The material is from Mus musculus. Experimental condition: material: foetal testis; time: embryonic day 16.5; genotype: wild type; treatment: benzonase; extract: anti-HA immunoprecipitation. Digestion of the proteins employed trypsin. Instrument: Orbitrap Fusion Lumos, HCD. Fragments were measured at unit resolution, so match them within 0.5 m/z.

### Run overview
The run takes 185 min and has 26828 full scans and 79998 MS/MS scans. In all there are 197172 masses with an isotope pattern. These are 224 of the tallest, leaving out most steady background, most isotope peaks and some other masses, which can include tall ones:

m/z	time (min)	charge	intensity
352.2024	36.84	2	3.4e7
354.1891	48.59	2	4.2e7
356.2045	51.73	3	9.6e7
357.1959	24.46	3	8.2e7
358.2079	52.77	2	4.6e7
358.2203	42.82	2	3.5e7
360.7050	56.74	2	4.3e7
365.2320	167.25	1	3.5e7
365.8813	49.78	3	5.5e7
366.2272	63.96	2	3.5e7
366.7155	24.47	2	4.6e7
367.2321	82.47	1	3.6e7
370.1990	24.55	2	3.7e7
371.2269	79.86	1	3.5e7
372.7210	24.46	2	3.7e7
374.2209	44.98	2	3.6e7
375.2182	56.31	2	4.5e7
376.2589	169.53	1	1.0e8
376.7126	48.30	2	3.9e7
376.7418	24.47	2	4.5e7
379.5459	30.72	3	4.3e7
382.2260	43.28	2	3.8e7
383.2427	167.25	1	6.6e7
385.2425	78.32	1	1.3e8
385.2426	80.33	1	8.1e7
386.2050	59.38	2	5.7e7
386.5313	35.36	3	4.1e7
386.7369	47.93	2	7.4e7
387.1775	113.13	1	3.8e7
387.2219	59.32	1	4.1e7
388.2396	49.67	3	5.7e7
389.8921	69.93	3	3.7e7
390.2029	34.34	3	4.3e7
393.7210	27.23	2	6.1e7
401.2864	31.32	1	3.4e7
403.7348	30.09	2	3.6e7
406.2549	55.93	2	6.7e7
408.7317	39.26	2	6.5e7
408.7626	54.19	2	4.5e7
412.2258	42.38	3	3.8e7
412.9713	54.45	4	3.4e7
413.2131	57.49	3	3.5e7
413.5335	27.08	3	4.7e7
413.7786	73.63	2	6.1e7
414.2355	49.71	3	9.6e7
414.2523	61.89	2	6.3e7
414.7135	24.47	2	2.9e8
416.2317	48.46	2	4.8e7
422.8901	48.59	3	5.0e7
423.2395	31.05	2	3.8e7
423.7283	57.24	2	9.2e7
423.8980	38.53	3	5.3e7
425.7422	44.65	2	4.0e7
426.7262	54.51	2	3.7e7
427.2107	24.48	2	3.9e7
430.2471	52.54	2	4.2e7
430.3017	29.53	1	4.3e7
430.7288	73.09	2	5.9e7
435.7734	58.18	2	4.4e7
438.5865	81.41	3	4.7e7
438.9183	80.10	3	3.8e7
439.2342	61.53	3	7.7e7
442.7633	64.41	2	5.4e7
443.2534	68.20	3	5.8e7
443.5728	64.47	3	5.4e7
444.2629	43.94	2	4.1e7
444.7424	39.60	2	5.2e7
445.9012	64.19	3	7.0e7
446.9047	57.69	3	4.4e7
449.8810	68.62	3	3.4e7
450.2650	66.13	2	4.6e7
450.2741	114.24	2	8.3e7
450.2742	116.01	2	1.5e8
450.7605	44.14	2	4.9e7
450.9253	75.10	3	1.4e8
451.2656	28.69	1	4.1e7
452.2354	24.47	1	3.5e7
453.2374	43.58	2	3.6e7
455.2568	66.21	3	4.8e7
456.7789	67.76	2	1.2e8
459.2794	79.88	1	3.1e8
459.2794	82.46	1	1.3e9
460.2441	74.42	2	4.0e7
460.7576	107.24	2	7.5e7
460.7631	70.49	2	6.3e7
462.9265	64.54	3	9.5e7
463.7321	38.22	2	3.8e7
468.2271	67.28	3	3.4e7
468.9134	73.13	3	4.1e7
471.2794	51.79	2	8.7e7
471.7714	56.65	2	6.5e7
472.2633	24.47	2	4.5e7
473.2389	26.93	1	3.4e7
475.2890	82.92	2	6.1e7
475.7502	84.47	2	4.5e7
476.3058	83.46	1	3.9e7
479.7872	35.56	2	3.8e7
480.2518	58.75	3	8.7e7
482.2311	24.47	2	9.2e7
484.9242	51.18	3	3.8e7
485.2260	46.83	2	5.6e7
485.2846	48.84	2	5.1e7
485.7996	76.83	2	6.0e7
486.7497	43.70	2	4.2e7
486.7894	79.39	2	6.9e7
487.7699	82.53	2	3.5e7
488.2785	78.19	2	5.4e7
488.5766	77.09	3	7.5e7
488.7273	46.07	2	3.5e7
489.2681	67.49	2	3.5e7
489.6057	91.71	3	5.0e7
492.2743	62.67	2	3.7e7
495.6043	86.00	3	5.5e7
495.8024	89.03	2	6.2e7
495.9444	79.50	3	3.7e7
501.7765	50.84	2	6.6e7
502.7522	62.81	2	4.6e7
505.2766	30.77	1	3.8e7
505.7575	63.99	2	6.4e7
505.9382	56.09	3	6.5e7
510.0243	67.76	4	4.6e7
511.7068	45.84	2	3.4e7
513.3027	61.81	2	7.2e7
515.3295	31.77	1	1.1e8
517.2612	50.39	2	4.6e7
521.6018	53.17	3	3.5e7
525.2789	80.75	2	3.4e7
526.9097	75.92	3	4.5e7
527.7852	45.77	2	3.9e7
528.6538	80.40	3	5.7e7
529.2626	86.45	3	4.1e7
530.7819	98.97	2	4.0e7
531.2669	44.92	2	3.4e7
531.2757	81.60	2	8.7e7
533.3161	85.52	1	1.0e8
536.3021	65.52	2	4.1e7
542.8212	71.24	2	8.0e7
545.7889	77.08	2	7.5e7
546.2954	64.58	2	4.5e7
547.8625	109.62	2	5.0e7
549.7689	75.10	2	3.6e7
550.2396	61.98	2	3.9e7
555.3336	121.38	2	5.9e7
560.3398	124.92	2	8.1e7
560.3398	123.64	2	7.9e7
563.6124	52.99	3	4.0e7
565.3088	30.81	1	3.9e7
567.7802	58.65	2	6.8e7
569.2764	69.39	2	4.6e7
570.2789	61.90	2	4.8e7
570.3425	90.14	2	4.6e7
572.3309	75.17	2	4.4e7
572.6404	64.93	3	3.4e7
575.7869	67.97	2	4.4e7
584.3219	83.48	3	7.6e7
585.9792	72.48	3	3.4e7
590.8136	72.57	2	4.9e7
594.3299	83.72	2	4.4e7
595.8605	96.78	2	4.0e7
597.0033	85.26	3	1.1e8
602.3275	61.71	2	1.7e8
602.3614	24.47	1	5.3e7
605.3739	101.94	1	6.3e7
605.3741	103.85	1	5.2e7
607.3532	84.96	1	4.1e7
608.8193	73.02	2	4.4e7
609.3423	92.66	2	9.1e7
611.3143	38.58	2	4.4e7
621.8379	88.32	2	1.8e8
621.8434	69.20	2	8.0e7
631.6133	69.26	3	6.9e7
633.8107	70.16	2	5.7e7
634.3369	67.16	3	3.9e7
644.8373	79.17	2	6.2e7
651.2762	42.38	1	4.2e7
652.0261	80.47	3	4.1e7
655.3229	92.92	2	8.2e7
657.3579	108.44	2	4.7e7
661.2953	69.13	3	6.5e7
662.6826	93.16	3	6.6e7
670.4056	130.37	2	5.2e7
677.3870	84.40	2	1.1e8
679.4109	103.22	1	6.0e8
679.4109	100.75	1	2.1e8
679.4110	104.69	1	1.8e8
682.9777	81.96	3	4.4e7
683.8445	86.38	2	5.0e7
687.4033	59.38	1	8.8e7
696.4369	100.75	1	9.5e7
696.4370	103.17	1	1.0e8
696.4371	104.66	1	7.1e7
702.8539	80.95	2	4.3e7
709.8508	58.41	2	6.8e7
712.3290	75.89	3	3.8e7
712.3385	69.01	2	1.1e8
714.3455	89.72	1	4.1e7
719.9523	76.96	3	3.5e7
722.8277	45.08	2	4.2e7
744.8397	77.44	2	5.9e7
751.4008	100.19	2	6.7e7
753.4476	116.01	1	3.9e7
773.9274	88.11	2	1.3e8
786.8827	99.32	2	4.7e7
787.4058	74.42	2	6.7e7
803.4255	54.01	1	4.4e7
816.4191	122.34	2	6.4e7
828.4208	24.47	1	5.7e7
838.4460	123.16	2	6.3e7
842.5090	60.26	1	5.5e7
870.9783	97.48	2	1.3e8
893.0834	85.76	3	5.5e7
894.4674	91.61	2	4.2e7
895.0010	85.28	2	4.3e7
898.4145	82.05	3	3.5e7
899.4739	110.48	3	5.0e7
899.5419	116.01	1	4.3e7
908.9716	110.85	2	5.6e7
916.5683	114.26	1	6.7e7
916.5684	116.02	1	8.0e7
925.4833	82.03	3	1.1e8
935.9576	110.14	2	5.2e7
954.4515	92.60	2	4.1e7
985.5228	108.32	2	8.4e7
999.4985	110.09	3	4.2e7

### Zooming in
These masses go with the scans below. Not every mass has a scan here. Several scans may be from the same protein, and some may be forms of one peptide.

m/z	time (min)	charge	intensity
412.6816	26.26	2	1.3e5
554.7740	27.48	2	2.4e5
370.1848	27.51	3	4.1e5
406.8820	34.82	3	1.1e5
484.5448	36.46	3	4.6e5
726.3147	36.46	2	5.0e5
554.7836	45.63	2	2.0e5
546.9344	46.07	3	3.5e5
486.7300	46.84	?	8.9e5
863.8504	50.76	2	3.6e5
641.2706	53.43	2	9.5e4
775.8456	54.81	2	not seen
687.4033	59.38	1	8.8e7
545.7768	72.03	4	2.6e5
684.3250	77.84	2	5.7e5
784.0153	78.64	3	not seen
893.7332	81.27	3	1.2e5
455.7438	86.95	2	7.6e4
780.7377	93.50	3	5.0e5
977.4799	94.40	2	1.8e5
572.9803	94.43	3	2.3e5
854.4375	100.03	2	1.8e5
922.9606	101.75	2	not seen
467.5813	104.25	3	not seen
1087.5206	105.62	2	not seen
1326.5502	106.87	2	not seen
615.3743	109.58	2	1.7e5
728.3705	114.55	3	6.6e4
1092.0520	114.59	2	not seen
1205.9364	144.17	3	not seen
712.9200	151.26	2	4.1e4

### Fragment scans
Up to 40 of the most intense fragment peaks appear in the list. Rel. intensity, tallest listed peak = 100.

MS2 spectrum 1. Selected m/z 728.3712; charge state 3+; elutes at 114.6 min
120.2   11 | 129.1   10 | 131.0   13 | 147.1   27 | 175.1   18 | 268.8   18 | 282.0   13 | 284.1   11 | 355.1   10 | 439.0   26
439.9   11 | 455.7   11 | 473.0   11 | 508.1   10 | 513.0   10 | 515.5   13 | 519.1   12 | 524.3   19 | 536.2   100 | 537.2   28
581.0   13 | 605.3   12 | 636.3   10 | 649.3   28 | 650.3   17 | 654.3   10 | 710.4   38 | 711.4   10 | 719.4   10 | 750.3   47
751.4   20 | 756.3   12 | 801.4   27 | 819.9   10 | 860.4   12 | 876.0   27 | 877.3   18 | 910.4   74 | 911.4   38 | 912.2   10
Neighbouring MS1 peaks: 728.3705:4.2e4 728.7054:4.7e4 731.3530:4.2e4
Likeliest peptide: YPIAC[Carbamidomethyl]ANSIGLLC[Carbamidomethyl]TIPYTR, probability 0.90
Annotation:
175.1,y1 +R
536.2,y4 +PYT
268.8,y4^2+
649.3,y5 +I
750.3,y6 +T
910.4,y7 +C[Carbamidomethyl]
455.7,y7^2+
654.3,y11^2+
605.3,b5
877.3,b8 +ANS
524.3,b10^2+ +IG
581.0,b11^2+ +L
537.2,y4 isotope
751.4,y6 isotope
911.4,y7 isotope

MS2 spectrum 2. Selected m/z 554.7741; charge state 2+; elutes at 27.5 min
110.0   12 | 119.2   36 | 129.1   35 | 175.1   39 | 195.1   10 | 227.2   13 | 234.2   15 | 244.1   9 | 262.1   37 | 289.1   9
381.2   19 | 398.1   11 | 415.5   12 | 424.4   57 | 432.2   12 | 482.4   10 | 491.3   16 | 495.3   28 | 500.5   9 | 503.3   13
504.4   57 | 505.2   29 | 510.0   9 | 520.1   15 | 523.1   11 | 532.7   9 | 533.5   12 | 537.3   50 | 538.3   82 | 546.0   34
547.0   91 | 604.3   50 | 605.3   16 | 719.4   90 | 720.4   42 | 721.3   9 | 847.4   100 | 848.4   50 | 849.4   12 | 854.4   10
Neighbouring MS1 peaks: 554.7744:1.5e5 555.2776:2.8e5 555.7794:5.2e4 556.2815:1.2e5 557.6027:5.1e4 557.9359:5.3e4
Likeliest peptide: TC[Carbamidomethyl]KDTATGVR, probability 0.99
Annotation:
175.1,y1 +R
432.2,y4 +TGV
503.3,y5 +A
604.3,y6 +T
719.4,y7 +D
847.4,y8 +K
424.4,y8^2+
504.4,y9^2+ +C[Carbamidomethyl]
262.1,b2 +TC[Carbamidomethyl]
505.2,b4 +KD
495.3,y9-18^2+
244.1,b2-18
234.2,a2
546.0,p-18^2+
605.3,y6 isotope
720.4,y7 isotope
848.4,y8 isotope

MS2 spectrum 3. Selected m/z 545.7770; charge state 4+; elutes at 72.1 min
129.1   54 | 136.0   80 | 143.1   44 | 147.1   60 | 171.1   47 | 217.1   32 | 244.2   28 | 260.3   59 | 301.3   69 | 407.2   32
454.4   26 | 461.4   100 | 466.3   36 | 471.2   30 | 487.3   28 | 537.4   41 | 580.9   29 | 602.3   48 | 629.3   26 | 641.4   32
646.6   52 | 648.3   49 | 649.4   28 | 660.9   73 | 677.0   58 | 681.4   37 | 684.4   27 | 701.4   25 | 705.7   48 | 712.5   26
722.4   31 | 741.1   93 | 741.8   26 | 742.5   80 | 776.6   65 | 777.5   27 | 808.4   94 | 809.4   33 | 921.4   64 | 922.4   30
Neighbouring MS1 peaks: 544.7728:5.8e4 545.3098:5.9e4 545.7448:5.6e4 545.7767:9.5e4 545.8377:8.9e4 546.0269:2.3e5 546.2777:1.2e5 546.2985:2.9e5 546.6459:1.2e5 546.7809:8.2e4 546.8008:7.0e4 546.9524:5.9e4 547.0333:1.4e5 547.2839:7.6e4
Likeliest peptide: LHNTYAGASEKETELEFLK, probability 0.99
Annotation:
147.1,y1 +K
260.3,y2 +L
407.2,y3 +F
677.0,y11^2+
712.5,y12^2+ +A
741.1,y13^2+ +G
776.6,y14^2+ +A
466.3,b4
629.3,b5 +Y
129.1,y1-18
136.0,immonium Y

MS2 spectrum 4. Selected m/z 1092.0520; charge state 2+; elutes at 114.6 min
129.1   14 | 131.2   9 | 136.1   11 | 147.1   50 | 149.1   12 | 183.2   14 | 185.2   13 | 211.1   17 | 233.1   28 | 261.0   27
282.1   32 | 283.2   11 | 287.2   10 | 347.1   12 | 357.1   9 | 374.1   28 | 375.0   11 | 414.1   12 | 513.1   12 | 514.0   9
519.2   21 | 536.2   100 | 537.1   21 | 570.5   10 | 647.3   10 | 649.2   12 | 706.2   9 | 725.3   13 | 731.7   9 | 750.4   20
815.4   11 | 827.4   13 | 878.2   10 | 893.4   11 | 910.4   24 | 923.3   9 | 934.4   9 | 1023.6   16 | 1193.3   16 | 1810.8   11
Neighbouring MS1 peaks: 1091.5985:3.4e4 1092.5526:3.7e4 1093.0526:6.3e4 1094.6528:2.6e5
The same neutral mass as scan 1, at another charge and at about the same time. The peaks in common include that scan's y4, y5, y6 and y7.
Likeliest peptide: YPIAC[Carbamidomethyl]ANSIGLLC[Carbamidomethyl]TIPYTR, probability 0.90
Annotation:
536.2,y4
649.2,y5 +I
750.4,y6 +T
910.4,y7 +C[Carbamidomethyl]
1023.6,y8 +L
1193.3,y10 +GL
261.0,b2 +YP
374.1,b3 +I
519.2,y4-17
893.4,y7-17
233.1,a2
537.1,y4 isotope

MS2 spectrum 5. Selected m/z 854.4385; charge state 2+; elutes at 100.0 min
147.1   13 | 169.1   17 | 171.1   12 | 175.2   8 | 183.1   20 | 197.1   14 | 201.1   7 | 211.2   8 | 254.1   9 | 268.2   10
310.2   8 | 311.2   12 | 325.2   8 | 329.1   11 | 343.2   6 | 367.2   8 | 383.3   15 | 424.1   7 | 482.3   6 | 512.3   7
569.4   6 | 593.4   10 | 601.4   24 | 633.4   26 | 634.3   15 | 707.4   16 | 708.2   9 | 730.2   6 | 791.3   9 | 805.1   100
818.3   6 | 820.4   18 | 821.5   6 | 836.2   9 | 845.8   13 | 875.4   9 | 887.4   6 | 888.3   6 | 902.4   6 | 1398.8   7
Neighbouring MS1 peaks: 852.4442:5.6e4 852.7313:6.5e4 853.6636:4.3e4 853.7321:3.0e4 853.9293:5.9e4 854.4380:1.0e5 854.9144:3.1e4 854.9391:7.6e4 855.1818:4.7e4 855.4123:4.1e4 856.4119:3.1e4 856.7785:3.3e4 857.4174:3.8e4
Likeliest peptide: VPLGDEGGYINASFIR, probability 0.99
Annotation:
175.2,y1 +R
707.4,y6
820.4,y7 +I
1398.8,y13
805.1,y15^2+ +PL
197.1,b2 +VP
310.2,b3 +L
367.2,b4 +G
482.3,b5 +D
888.3,b9
169.1,a2
593.4,y5 or b6-18
708.2,y6 isotope
821.5,y7 isotope

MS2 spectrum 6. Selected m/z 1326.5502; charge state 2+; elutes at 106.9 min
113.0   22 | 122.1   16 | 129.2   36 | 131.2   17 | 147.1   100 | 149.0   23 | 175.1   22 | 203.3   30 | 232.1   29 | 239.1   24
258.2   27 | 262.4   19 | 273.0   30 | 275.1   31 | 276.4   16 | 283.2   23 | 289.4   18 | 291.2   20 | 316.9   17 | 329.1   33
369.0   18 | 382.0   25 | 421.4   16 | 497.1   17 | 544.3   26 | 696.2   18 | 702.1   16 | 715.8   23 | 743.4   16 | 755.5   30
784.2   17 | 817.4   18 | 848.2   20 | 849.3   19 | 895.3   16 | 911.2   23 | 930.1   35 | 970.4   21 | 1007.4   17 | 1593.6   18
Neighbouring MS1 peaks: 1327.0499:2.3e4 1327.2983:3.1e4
Likeliest peptide: no confident match

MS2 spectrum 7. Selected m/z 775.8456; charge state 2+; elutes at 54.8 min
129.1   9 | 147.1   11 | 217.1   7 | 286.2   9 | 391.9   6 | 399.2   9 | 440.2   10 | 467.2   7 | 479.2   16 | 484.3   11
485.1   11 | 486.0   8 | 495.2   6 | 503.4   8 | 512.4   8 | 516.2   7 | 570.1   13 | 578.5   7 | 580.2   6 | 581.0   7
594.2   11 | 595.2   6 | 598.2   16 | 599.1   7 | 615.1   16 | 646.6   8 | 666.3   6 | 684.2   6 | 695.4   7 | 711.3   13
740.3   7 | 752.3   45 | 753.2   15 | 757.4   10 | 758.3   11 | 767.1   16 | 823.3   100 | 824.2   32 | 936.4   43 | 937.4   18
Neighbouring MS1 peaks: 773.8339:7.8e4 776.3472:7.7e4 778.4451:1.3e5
Likeliest peptide: SENGNLIAGTDSC[Carbamidomethyl]GR, probability 0.99
Annotation:
479.2,y4
594.2,y5 +D
695.4,y6 +T
752.3,y7 +G
823.3,y8 +A
936.4,y9 +I
217.1,b2 +SE
615.1,b6
516.2,y10-18^2+
598.2,b6-17
711.3,b7-17
767.1,p-18^2+
599.1,b6-17 isotope
753.2,y7 isotope
824.2,y8 isotope
937.4,y9 isotope

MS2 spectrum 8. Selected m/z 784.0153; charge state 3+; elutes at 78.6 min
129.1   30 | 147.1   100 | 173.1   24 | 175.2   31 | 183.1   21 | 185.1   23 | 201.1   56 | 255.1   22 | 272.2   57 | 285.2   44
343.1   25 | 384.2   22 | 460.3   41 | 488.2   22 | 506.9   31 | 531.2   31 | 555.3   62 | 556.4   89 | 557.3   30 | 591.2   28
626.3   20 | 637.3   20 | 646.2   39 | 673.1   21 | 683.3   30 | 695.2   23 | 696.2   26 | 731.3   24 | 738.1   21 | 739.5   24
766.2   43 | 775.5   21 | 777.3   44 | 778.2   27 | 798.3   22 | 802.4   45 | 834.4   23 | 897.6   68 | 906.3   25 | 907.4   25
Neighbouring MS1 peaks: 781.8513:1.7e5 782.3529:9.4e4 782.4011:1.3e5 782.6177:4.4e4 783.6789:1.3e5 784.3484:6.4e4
Likeliest peptide: KPAYMQDSAMDPSEDQPWPR isolated at M+1, probability 0.90
Annotation:
175.2,y1 +R
272.2,y2 +P
555.3,y4 +PW
683.3,y5 +Q
798.3,y6 +D
556.4,y9^2+ +PSE
460.3,b4
591.2,b5 +M
834.4,b7 +QD
255.1,y2-17

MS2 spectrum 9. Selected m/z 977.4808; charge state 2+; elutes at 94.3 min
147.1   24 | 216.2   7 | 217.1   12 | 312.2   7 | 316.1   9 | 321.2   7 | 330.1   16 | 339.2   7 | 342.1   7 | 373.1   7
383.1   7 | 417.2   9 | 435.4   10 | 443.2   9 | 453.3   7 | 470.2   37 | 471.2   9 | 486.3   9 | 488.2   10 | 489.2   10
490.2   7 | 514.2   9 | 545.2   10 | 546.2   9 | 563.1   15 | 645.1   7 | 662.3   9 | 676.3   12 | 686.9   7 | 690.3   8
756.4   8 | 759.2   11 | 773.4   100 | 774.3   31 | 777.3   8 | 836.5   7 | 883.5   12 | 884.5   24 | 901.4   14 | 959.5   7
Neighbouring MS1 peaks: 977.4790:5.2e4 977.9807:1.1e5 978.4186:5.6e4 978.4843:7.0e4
Likeliest peptide: LSSSEWSLYQPLQNSSK, probability 0.99
Annotation:
147.1,y1 +K
321.2,y3 +SS
435.4,y4 +N
563.1,y5 +Q
676.3,y6 +L
773.4,y7 +P
901.4,y8 +Q
690.3,b6
777.3,b7 +S
216.2,y2-18
217.1,y2-17
417.2,y4-18
545.2,y5-18
756.4,y7-17
884.5,y8-17
486.3,b5-18
759.2,b7-18
662.3,a6
774.3,y7 isotope

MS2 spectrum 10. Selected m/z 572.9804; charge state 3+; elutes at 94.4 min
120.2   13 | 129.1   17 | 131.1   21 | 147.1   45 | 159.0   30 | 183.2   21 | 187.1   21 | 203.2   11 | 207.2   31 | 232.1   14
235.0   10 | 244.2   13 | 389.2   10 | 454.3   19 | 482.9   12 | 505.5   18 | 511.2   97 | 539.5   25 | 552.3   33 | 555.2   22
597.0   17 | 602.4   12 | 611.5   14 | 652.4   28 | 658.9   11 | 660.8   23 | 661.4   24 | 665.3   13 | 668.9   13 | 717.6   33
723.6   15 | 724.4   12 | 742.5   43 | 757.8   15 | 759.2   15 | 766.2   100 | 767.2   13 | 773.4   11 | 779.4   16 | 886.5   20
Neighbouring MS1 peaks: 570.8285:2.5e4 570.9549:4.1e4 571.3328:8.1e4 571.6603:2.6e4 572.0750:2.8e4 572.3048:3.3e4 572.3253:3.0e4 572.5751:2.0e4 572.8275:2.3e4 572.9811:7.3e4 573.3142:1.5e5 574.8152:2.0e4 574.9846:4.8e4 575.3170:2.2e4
Likeliest peptide: DAPLQDIGKNIYTIR, probability 0.99
Annotation:
389.2,y3 +TIR
552.3,y4 +Y
665.3,y5 +I
779.4,y6 +N
454.3,y7^2+ +K
482.9,y8^2+ +G
539.5,y9^2+ +I
597.0,y10^2+ +D
660.8,y11^2+ +Q
717.6,y12^2+ +L
766.2,y13^2+ +P
511.2,y13^3+
187.1,b2 +DA
159.0,a2

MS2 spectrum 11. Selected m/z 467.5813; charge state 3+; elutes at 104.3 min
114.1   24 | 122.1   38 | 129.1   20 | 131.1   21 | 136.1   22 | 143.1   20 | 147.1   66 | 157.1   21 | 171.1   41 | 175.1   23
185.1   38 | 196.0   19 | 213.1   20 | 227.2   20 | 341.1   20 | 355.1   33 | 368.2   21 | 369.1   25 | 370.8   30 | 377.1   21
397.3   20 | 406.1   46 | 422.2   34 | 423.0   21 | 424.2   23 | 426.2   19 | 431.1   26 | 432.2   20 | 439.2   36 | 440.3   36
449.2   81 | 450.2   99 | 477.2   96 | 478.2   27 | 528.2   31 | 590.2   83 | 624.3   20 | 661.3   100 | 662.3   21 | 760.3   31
Likeliest peptide: ENAAAALVALAC[Carbamidomethyl]AR, probability 0.99
Annotation:
175.1,y1 +R
406.1,y3 +C[Carbamidomethyl]A
477.2,y4 +A
590.2,y5 +L
661.3,y6 +A
760.3,y7 +V
528.2,b6
370.8,b8^2+ +LV
157.1,y1-18
368.2,b4-18
369.1,b4-17
439.2,b5-18
624.3,b7-17
397.3,b9-18^2+
478.2,y4 isotope
662.3,y6 isotope

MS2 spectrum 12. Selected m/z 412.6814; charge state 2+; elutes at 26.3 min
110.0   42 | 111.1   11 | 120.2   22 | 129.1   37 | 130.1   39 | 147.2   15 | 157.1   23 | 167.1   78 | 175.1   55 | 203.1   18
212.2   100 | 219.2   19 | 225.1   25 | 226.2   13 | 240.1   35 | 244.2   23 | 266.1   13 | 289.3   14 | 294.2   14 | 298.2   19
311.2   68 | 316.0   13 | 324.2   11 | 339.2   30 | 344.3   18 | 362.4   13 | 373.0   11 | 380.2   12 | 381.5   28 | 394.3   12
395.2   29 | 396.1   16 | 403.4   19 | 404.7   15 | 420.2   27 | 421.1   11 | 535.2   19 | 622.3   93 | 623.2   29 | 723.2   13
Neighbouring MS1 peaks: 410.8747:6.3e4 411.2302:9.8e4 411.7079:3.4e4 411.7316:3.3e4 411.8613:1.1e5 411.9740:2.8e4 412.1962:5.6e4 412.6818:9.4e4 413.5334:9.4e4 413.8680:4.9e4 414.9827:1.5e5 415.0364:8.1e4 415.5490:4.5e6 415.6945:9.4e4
Likeliest peptide: TTSDMNR, probability 0.99
Annotation:
289.3,y2 +NR
420.2,y3 +M
535.2,y4 +D
622.3,y5 +S
723.2,y6 +T
362.4,y6^2+
203.1,b2 +TT
157.1,y1-18
175.1,y1 or a2
623.2,y5 isotope

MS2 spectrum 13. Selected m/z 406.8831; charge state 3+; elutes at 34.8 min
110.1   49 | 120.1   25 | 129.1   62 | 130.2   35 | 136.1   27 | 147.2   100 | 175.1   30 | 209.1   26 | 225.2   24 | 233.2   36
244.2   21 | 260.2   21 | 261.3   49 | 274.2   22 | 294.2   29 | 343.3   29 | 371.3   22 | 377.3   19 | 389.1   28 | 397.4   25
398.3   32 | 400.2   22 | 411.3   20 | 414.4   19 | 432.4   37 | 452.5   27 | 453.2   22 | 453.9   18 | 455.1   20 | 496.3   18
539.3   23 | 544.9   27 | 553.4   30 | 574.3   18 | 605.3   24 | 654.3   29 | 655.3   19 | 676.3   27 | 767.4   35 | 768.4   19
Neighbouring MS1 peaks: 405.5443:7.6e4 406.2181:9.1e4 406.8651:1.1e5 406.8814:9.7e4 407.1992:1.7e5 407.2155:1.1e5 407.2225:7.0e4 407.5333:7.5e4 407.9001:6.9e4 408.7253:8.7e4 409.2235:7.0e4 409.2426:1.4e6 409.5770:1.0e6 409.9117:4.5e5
Likeliest peptide: LNSHLDQHVR, probability 0.99
Annotation:
175.1,y1 +R
274.2,y2 +V
411.3,y3 +H
539.3,y4 +Q
654.3,y5 +D
767.4,y6 +L
453.2,y7^2+ +H
496.3,y8^2+ +S
553.4,y9^2+ +N
110.1,immonium H
768.4,y6 isotope

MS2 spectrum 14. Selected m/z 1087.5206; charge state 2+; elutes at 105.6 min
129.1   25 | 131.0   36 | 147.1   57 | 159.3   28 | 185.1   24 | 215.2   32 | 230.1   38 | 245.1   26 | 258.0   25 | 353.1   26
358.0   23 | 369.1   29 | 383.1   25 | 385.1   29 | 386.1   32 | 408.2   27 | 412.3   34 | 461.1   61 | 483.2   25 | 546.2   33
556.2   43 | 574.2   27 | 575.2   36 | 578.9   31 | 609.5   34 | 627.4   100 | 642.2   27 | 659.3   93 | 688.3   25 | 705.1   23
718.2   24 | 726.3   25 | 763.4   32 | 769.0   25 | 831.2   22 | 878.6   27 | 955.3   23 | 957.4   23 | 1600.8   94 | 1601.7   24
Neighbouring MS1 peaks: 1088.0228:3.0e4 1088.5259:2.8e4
Likeliest peptide: TGAAC[Carbamidomethyl]LPFYSAAGTFPSGVSGR, probability 0.60; alternatively something else, probability 0.40
Annotation:
659.3,y7
1600.8,y16
230.1,b3 +TGA
461.1,b5 +AC[Carbamidomethyl]
574.2,b6 +L
215.2,y2-17
556.2,b6-18
131.0,a2
546.2,a6
1601.7,y16 isotope

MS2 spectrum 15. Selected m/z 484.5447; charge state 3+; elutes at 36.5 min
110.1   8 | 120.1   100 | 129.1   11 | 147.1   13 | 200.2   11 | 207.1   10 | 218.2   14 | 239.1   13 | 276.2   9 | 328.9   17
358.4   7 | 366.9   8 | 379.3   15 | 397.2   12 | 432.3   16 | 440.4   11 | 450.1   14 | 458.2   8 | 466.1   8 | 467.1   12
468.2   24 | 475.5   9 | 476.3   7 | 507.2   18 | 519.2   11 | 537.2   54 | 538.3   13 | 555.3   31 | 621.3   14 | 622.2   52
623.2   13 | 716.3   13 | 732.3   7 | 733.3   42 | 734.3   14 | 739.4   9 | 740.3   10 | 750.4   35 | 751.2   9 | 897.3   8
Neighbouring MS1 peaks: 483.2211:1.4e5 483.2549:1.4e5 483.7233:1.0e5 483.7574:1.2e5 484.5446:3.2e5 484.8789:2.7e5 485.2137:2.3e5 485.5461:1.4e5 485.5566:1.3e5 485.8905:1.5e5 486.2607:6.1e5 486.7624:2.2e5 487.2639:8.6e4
Likeliest peptide: HTGTASFQDC[Carbamidomethyl]EAK, probability 0.99
Annotation:
147.1,y1 +K
218.2,y2 +A
507.2,y4 +C[Carbamidomethyl]E
622.2,y5 +D
750.4,y6 +Q
897.3,y7 +F
239.1,b2 +HT
397.2,b4 +GT
468.2,b5 +A
555.3,b6 +S
129.1,y1-18
200.2,y2-18
732.3,y6-18
733.3,y6-17
537.2,b6-18
110.1,immonium H
120.1,immonium F
538.3,b6-18 isotope
623.2,y5 isotope
734.3,y6-17 isotope
751.2,y6 isotope

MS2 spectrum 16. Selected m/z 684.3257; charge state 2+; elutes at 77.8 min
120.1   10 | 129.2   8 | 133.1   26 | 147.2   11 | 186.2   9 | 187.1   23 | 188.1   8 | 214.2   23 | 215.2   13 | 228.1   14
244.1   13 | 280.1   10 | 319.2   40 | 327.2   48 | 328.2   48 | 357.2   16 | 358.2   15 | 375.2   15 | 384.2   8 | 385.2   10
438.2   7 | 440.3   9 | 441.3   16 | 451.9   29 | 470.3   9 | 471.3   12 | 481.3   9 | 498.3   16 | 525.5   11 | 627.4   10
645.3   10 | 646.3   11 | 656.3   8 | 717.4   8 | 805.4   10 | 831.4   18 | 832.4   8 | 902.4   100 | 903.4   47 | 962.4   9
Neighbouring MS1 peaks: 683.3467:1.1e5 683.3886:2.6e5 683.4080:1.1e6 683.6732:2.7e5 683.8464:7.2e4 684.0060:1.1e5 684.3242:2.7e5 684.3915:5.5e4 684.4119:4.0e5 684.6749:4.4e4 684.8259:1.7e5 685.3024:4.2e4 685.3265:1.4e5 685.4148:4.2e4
Likeliest peptide: TGC[Carbamidomethyl]FPC[Carbamidomethyl]GGGLLTK, probability 0.90
Annotation:
147.2,y1 +K
645.3,y7
805.4,y8 +C[Carbamidomethyl]
902.4,y9 +P
451.9,y9^2+
525.5,y10^2+ +F
319.2,b3 +TGC[Carbamidomethyl]
129.2,y1-18
627.4,y7-18
438.2,a4
120.1,immonium F
903.4,y9 isotope

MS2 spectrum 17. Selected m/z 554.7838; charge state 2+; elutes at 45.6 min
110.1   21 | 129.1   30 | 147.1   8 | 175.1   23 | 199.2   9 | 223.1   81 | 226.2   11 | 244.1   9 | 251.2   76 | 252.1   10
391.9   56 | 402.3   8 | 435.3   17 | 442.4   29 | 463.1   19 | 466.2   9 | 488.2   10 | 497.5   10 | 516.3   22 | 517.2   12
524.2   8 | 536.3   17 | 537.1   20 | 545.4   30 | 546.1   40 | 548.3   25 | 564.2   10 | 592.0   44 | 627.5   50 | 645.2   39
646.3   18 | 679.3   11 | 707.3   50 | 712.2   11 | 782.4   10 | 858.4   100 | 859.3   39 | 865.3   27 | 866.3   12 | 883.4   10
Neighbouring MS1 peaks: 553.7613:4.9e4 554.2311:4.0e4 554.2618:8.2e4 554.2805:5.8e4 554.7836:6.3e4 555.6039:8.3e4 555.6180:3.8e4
Likeliest peptide: HLPDEEQLK, probability 0.95
Annotation:
147.1,y1 +K
517.2,y4 +EQL
646.3,y5 +E
858.4,y7 +PD
251.2,b2 +HL
463.1,b4 +PD
129.1,y1-18
223.1,a2
564.2,a5
546.1,p-18^2+
859.3,y7 isotope

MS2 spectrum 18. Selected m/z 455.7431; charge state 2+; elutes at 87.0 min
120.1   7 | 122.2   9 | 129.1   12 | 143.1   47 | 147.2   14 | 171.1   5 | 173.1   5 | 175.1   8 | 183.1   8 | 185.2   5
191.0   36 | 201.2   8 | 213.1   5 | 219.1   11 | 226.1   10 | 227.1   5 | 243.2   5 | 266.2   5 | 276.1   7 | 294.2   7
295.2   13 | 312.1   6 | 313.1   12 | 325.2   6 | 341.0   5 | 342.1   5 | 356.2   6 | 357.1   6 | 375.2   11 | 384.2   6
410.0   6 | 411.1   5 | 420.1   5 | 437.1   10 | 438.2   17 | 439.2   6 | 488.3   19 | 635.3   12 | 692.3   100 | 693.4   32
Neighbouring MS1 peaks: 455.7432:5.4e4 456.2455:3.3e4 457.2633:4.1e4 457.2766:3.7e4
Likeliest peptide: SMGFLSIR, probability 0.99
Annotation:
175.1,y1 +R
375.2,y3 +SI
488.3,y4 +L
635.3,y5 +F
692.3,y6 +G
219.1,b2 +SM
276.1,b3 +G
357.1,y3-18
201.2,b2-18
191.0,a2
120.1,immonium F
693.4,y6 isotope

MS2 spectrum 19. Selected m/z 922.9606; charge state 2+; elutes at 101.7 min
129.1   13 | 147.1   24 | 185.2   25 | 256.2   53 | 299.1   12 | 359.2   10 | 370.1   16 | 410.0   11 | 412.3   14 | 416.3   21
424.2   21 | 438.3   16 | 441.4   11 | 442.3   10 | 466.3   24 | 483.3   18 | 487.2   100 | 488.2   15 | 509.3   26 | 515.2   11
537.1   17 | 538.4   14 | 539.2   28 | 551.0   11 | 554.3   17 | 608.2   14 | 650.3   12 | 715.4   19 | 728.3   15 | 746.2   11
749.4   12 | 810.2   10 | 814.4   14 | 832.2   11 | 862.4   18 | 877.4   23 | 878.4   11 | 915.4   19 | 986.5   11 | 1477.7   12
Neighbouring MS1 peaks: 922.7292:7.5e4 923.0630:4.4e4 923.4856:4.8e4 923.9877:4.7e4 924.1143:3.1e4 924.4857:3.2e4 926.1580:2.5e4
Likeliest peptide: no reliable match

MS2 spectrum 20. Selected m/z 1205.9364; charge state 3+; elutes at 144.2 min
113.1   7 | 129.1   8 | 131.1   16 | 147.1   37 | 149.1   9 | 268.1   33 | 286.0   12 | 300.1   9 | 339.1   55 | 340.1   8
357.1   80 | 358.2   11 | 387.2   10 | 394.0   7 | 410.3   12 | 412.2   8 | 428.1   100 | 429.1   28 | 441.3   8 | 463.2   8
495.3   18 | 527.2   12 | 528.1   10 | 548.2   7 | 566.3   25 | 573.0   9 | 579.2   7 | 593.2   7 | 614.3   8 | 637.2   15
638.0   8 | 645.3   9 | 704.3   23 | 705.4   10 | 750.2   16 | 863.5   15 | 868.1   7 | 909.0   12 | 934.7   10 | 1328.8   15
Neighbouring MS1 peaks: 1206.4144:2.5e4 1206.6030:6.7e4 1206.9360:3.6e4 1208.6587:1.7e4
Likeliest peptide: [Acetyl]-AATAAVSPSDYLQPAAATTQDSQPSPLALLAATC[Carbamidomethyl]SK, probability 0.90
Annotation:
147.1,y1 +K
394.0,y3 +C[Carbamidomethyl]S
495.3,y4 +T
566.3,y5 +A
637.2,y6 +A
750.2,y7 +L
863.5,y8 +L
934.7,y9 +A
573.0,y11^2+ +PL
1328.8,y13 +PS
286.0,b3 +[Acetyl]-AAT
357.1,b4 +A
428.1,b5 +A
527.2,b6 +V
614.3,b7 +S
129.1,y1-18
548.2,y5-18
268.1,b3-18
339.1,b4-18
358.2,b4 isotope
429.1,b5 isotope

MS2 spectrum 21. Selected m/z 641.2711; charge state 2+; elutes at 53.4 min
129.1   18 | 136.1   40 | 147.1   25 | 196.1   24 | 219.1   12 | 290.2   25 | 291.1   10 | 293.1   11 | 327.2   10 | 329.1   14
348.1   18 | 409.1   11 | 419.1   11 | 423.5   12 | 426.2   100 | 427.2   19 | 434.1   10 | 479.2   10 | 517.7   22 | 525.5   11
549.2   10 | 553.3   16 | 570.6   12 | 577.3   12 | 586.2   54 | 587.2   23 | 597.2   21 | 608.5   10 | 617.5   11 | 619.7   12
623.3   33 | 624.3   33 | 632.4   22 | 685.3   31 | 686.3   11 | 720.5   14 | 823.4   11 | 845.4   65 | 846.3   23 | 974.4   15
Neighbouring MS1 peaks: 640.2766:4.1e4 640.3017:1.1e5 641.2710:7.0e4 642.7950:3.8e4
Likeliest peptide: GSYEC[Carbamidomethyl]VC[Carbamidomethyl]PPGR, probability 0.99
Annotation:
329.1,y3 +PGR
426.2,y4 +P
586.2,y5 +C[Carbamidomethyl]
685.3,y6 +V
845.4,y7 +C[Carbamidomethyl]
974.4,y8 +E
597.2,b5
419.1,b4-18
409.1,a4
632.4,p-18^2+
136.1,immonium Y
427.2,y4 isotope
587.2,y5 isotope
686.3,y6 isotope
846.3,y7 isotope

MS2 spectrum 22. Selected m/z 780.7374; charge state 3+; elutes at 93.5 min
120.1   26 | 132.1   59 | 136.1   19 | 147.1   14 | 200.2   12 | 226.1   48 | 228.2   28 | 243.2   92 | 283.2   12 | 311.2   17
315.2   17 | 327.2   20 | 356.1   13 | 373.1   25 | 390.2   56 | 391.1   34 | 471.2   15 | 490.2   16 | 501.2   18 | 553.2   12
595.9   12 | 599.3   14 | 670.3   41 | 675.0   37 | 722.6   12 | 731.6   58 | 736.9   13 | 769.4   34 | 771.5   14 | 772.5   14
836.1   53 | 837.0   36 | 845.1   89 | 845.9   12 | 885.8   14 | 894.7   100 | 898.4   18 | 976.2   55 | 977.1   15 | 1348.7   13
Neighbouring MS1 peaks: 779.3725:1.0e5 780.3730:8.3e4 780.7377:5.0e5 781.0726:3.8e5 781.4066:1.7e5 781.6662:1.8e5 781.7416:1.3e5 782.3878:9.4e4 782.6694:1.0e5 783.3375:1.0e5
Likeliest peptide: NQFYVQVLGTEYEVAQRPAK, probability 0.99
Annotation:
147.1,y1 +K
315.2,y3 +PA
471.2,y4 +R
599.3,y5 +Q
670.3,y6 +A
769.4,y7 +V
898.4,y8 +E
595.9,y10^2+ +EY
1348.7,y12 +GT
675.0,y12^2+
731.6,y13^2+ +L
845.1,y15^2+ +QV
894.7,y16^2+ +V
976.2,y17^2+ +Y
243.2,b2 +NQ
390.2,b3 +F
553.2,b4 +Y
836.1,b14^2+
200.2,y2-18
226.1,b2-17
373.1,b3-17
120.1,immonium F
136.1,immonium Y

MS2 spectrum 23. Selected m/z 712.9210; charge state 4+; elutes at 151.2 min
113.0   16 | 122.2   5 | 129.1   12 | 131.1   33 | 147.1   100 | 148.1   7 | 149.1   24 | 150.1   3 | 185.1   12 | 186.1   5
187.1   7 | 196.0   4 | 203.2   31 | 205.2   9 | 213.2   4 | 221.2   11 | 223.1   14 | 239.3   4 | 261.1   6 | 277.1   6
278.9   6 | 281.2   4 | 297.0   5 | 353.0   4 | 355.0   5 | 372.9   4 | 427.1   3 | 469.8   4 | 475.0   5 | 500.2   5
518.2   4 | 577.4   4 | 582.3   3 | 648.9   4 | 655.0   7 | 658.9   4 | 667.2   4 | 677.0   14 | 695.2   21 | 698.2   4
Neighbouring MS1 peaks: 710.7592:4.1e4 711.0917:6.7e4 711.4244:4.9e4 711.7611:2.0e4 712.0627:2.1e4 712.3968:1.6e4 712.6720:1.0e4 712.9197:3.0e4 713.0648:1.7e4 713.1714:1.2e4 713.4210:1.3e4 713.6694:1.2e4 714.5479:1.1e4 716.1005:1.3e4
Likeliest peptide: no reliable match

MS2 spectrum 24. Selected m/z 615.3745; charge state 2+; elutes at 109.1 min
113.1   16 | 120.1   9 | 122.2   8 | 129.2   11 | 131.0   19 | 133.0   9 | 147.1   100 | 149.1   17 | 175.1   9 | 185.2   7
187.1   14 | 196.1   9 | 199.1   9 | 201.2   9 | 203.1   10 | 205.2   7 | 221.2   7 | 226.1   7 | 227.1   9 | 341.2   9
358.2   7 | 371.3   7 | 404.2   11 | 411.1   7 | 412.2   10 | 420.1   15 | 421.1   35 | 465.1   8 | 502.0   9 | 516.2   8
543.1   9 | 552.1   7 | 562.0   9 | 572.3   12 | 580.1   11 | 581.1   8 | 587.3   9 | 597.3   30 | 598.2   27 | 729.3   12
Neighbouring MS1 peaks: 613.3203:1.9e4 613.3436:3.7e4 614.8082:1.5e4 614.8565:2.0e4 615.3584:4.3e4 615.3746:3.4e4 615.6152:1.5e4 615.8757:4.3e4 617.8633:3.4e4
Likeliest peptide: none found

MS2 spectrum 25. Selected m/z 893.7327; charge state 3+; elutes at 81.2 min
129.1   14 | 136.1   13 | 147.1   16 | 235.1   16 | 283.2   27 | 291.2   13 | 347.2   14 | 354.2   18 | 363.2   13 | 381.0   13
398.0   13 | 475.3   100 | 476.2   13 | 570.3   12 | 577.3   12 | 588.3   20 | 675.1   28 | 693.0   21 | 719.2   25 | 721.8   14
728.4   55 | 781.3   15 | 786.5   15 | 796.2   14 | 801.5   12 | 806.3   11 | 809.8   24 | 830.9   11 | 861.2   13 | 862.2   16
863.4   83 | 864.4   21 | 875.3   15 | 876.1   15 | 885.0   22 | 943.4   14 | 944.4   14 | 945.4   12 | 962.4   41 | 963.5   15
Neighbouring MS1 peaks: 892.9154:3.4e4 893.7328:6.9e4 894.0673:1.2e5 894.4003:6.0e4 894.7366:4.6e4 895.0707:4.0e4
Likeliest peptide: NHESDSSTEDPGQAYVVGMSLPSSGK, probability 0.99
Annotation:
147.1,y1 +K
291.2,y3 +SG
475.3,y5 +PS
588.3,y6 +L
806.3,y8 +MS
863.4,y9 +G
962.4,y10 +V
381.0,b3 +NHE
693.0,b13^2+
728.4,b14^2+ +A
809.8,b15^2+ +Y
129.1,y1-18
570.3,y6-18
363.2,b3-18
235.1,b2-17 or b4^2+
136.1,immonium Y
476.2,y5 isotope
864.4,y9 isotope
963.5,y10 isotope

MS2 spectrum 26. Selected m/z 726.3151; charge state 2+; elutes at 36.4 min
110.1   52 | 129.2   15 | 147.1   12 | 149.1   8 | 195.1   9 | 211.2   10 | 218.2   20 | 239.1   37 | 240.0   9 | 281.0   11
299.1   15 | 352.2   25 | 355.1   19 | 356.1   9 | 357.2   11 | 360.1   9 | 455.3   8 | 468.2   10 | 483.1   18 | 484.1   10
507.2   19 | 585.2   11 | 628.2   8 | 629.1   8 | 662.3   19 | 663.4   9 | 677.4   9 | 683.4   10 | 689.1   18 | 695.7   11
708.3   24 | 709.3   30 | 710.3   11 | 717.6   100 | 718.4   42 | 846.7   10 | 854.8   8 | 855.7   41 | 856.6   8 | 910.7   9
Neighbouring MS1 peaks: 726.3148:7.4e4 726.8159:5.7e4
The same neutral mass as scan 15, at another charge and at about the same time. Recurring here: that scan's b2, b5, y1, y2 and y4.
Likeliest peptide: HTGTASFQDC[Carbamidomethyl]EAK, probability 0.90
Annotation:
147.1,y1 +K
218.2,y2 +A
507.2,y4 +C[Carbamidomethyl]E
239.1,b2 +HT
468.2,b5 +GTA
129.2,y1-18
211.2,a2
717.6,p-18^2+

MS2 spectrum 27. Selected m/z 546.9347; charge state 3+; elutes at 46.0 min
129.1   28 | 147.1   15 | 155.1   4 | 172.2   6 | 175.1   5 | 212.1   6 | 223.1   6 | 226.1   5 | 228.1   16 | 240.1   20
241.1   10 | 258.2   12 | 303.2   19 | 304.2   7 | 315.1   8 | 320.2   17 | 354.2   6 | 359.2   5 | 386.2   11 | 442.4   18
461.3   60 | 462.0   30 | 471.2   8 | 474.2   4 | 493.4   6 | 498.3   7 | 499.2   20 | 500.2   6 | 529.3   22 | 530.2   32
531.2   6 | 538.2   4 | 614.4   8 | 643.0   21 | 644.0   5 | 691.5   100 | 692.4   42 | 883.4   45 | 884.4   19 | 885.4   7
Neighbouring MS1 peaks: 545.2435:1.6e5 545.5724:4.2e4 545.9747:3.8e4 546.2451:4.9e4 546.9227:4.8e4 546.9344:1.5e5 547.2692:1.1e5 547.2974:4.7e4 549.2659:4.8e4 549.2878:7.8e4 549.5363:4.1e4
Likeliest peptide: EQPGC[Carbamidomethyl]ALPQKPEER, probability 0.99
Annotation:
175.1,y1 +R
530.2,y4 +PEE
883.4,y7 +PQK
442.4,y7^2+
499.2,y8^2+ +L
614.4,y10^2+ +C[Carbamidomethyl]A
643.0,y11^2+ +G
691.5,y12^2+ +P
461.3,y12^3+
258.2,b2 +EQ
240.1,b2-18
531.2,y4 isotope
884.4,y7 isotope

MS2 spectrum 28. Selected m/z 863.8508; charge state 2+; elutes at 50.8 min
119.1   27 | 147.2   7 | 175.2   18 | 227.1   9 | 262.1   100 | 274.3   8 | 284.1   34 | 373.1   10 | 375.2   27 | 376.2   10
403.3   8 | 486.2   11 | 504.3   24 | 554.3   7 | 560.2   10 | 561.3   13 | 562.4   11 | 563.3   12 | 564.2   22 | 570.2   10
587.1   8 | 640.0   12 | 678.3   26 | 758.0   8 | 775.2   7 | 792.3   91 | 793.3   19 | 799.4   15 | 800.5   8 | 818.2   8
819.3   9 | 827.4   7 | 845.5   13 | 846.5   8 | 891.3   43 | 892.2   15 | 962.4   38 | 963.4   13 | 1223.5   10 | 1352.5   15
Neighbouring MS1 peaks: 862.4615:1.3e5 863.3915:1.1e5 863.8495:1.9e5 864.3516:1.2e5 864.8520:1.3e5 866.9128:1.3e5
Likeliest peptide: TC[Carbamidomethyl]IETC[Carbamidomethyl]AVNNGGC[Carbamidomethyl]DR, probability 0.99
Annotation:
175.2,y1 +R
564.2,y5
678.3,y6 +N
792.3,y7 +N
891.3,y8 +V
962.4,y9 +A
1223.5,y11 +TC[Carbamidomethyl]
1352.5,y12 +E
262.1,b2 +TC[Carbamidomethyl]
375.2,b3 +I
504.3,b4 +E
775.2,y7-17
486.2,b4-18
587.1,b5-18
793.3,y7 isotope
892.2,y8 isotope
963.4,y9 isotope

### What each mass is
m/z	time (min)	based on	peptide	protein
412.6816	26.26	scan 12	TTSDMNR	Nob1
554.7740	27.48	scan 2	TC[Carbamidomethyl]KDTATGVR	Scube1
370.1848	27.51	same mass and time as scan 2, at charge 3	TC[Carbamidomethyl]KDTATGVR	Scube1
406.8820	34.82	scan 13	LNSHLDQHVR	Zscan26
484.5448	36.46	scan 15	HTGTASFQDC[Carbamidomethyl]EAK	Scube1
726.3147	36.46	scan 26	HTGTASFQDC[Carbamidomethyl]EAK	Scube1
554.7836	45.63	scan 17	HLPDEEQLK	Diaph3
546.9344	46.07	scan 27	EQPGC[Carbamidomethyl]ALPQKPEER	Zscan26
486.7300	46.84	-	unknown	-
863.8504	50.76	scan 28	TC[Carbamidomethyl]IETC[Carbamidomethyl]AVNNGGC[Carbamidomethyl]DR	a variant or close relative of Scube1
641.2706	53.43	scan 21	GSYEC[Carbamidomethyl]VC[Carbamidomethyl]PPGR	Scube1
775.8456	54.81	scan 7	SENGNLIAGTDSC[Carbamidomethyl]GR	Zscan26
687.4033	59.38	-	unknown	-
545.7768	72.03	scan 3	LHNTYAGASEKETELEFLK	Ptpn13
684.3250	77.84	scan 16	TGC[Carbamidomethyl]FPC[Carbamidomethyl]GGGLLTK	Scube1
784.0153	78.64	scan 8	KPAYMQDSAMDPSEDQPWPR isolated at M+1	Ptpn13
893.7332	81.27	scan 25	NHESDSSTEDPGQAYVVGMSLPSSGK	Ptpn13
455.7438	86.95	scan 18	SMGFLSIR	Ptpn13
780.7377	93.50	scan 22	NQFYVQVLGTEYEVAQRPAK	Scube1
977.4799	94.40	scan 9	LSSSEWSLYQPLQNSSK	Ptpn13
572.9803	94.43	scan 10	DAPLQDIGKNIYTIR	Nob1
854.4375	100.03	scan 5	VPLGDEGGYINASFIR	Ptpn13
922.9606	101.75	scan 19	unknown	-
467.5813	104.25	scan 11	ENAAAALVALAC[Carbamidomethyl]AR	Hectd4
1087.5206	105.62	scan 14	TGAAC[Carbamidomethyl]LPFYSAAGTFPSGVSGR (uncertain)	Grsf1, if the peptide is right
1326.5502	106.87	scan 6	unknown	-
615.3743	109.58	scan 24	unknown	-
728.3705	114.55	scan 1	YPIAC[Carbamidomethyl]ANSIGLLC[Carbamidomethyl]TIPYTR	Hectd4
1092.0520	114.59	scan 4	YPIAC[Carbamidomethyl]ANSIGLLC[Carbamidomethyl]TIPYTR	Hectd4
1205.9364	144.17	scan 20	[Acetyl]-AATAAVSPSDYLQPAAATTQDSQPSPLALLAATC[Carbamidomethyl]SK	Sp2
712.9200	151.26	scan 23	unknown	-

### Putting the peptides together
- Scans 1, 4 and 11: 2 peptides of HECT domain E3 ubiquitin protein ligase 4 (Hectd4, E9Q2E4). These scans cover residues 222-235 and 1685-1703 of its 4418 residues.
- Scans 2, 15, 16, 21, 22, 26 and 28: 6 peptides of Signal peptide, CUB and EGF-like domain-containing protein 1 (Scube1, Q6NZL8) or of its close relatives.
- Scans 3, 5, 8, 9, 18 and 25: 6 peptides of Tyrosine-protein phosphatase non-receptor type 13 (Ptpn13, Q64512). These scans cover residues 240-247, 743-761, 928-944, 1030-1055, 1193-1212 and 2221-2236 of its 2453 residues.
- Scans 7, 13 and 27: 3 peptides of Zinc finger and SCAN domain-containing protein 26 (Zscan26, Q5RJ54). These scans cover residues 154-167, 173-187 and 421-430 of its 466 residues.
- Scans 10 and 12: 2 peptides of RNA-binding protein NOB1 (Nob1, Q8BW10). These scans cover residues 17-31 and 267-273 of its 403 residues.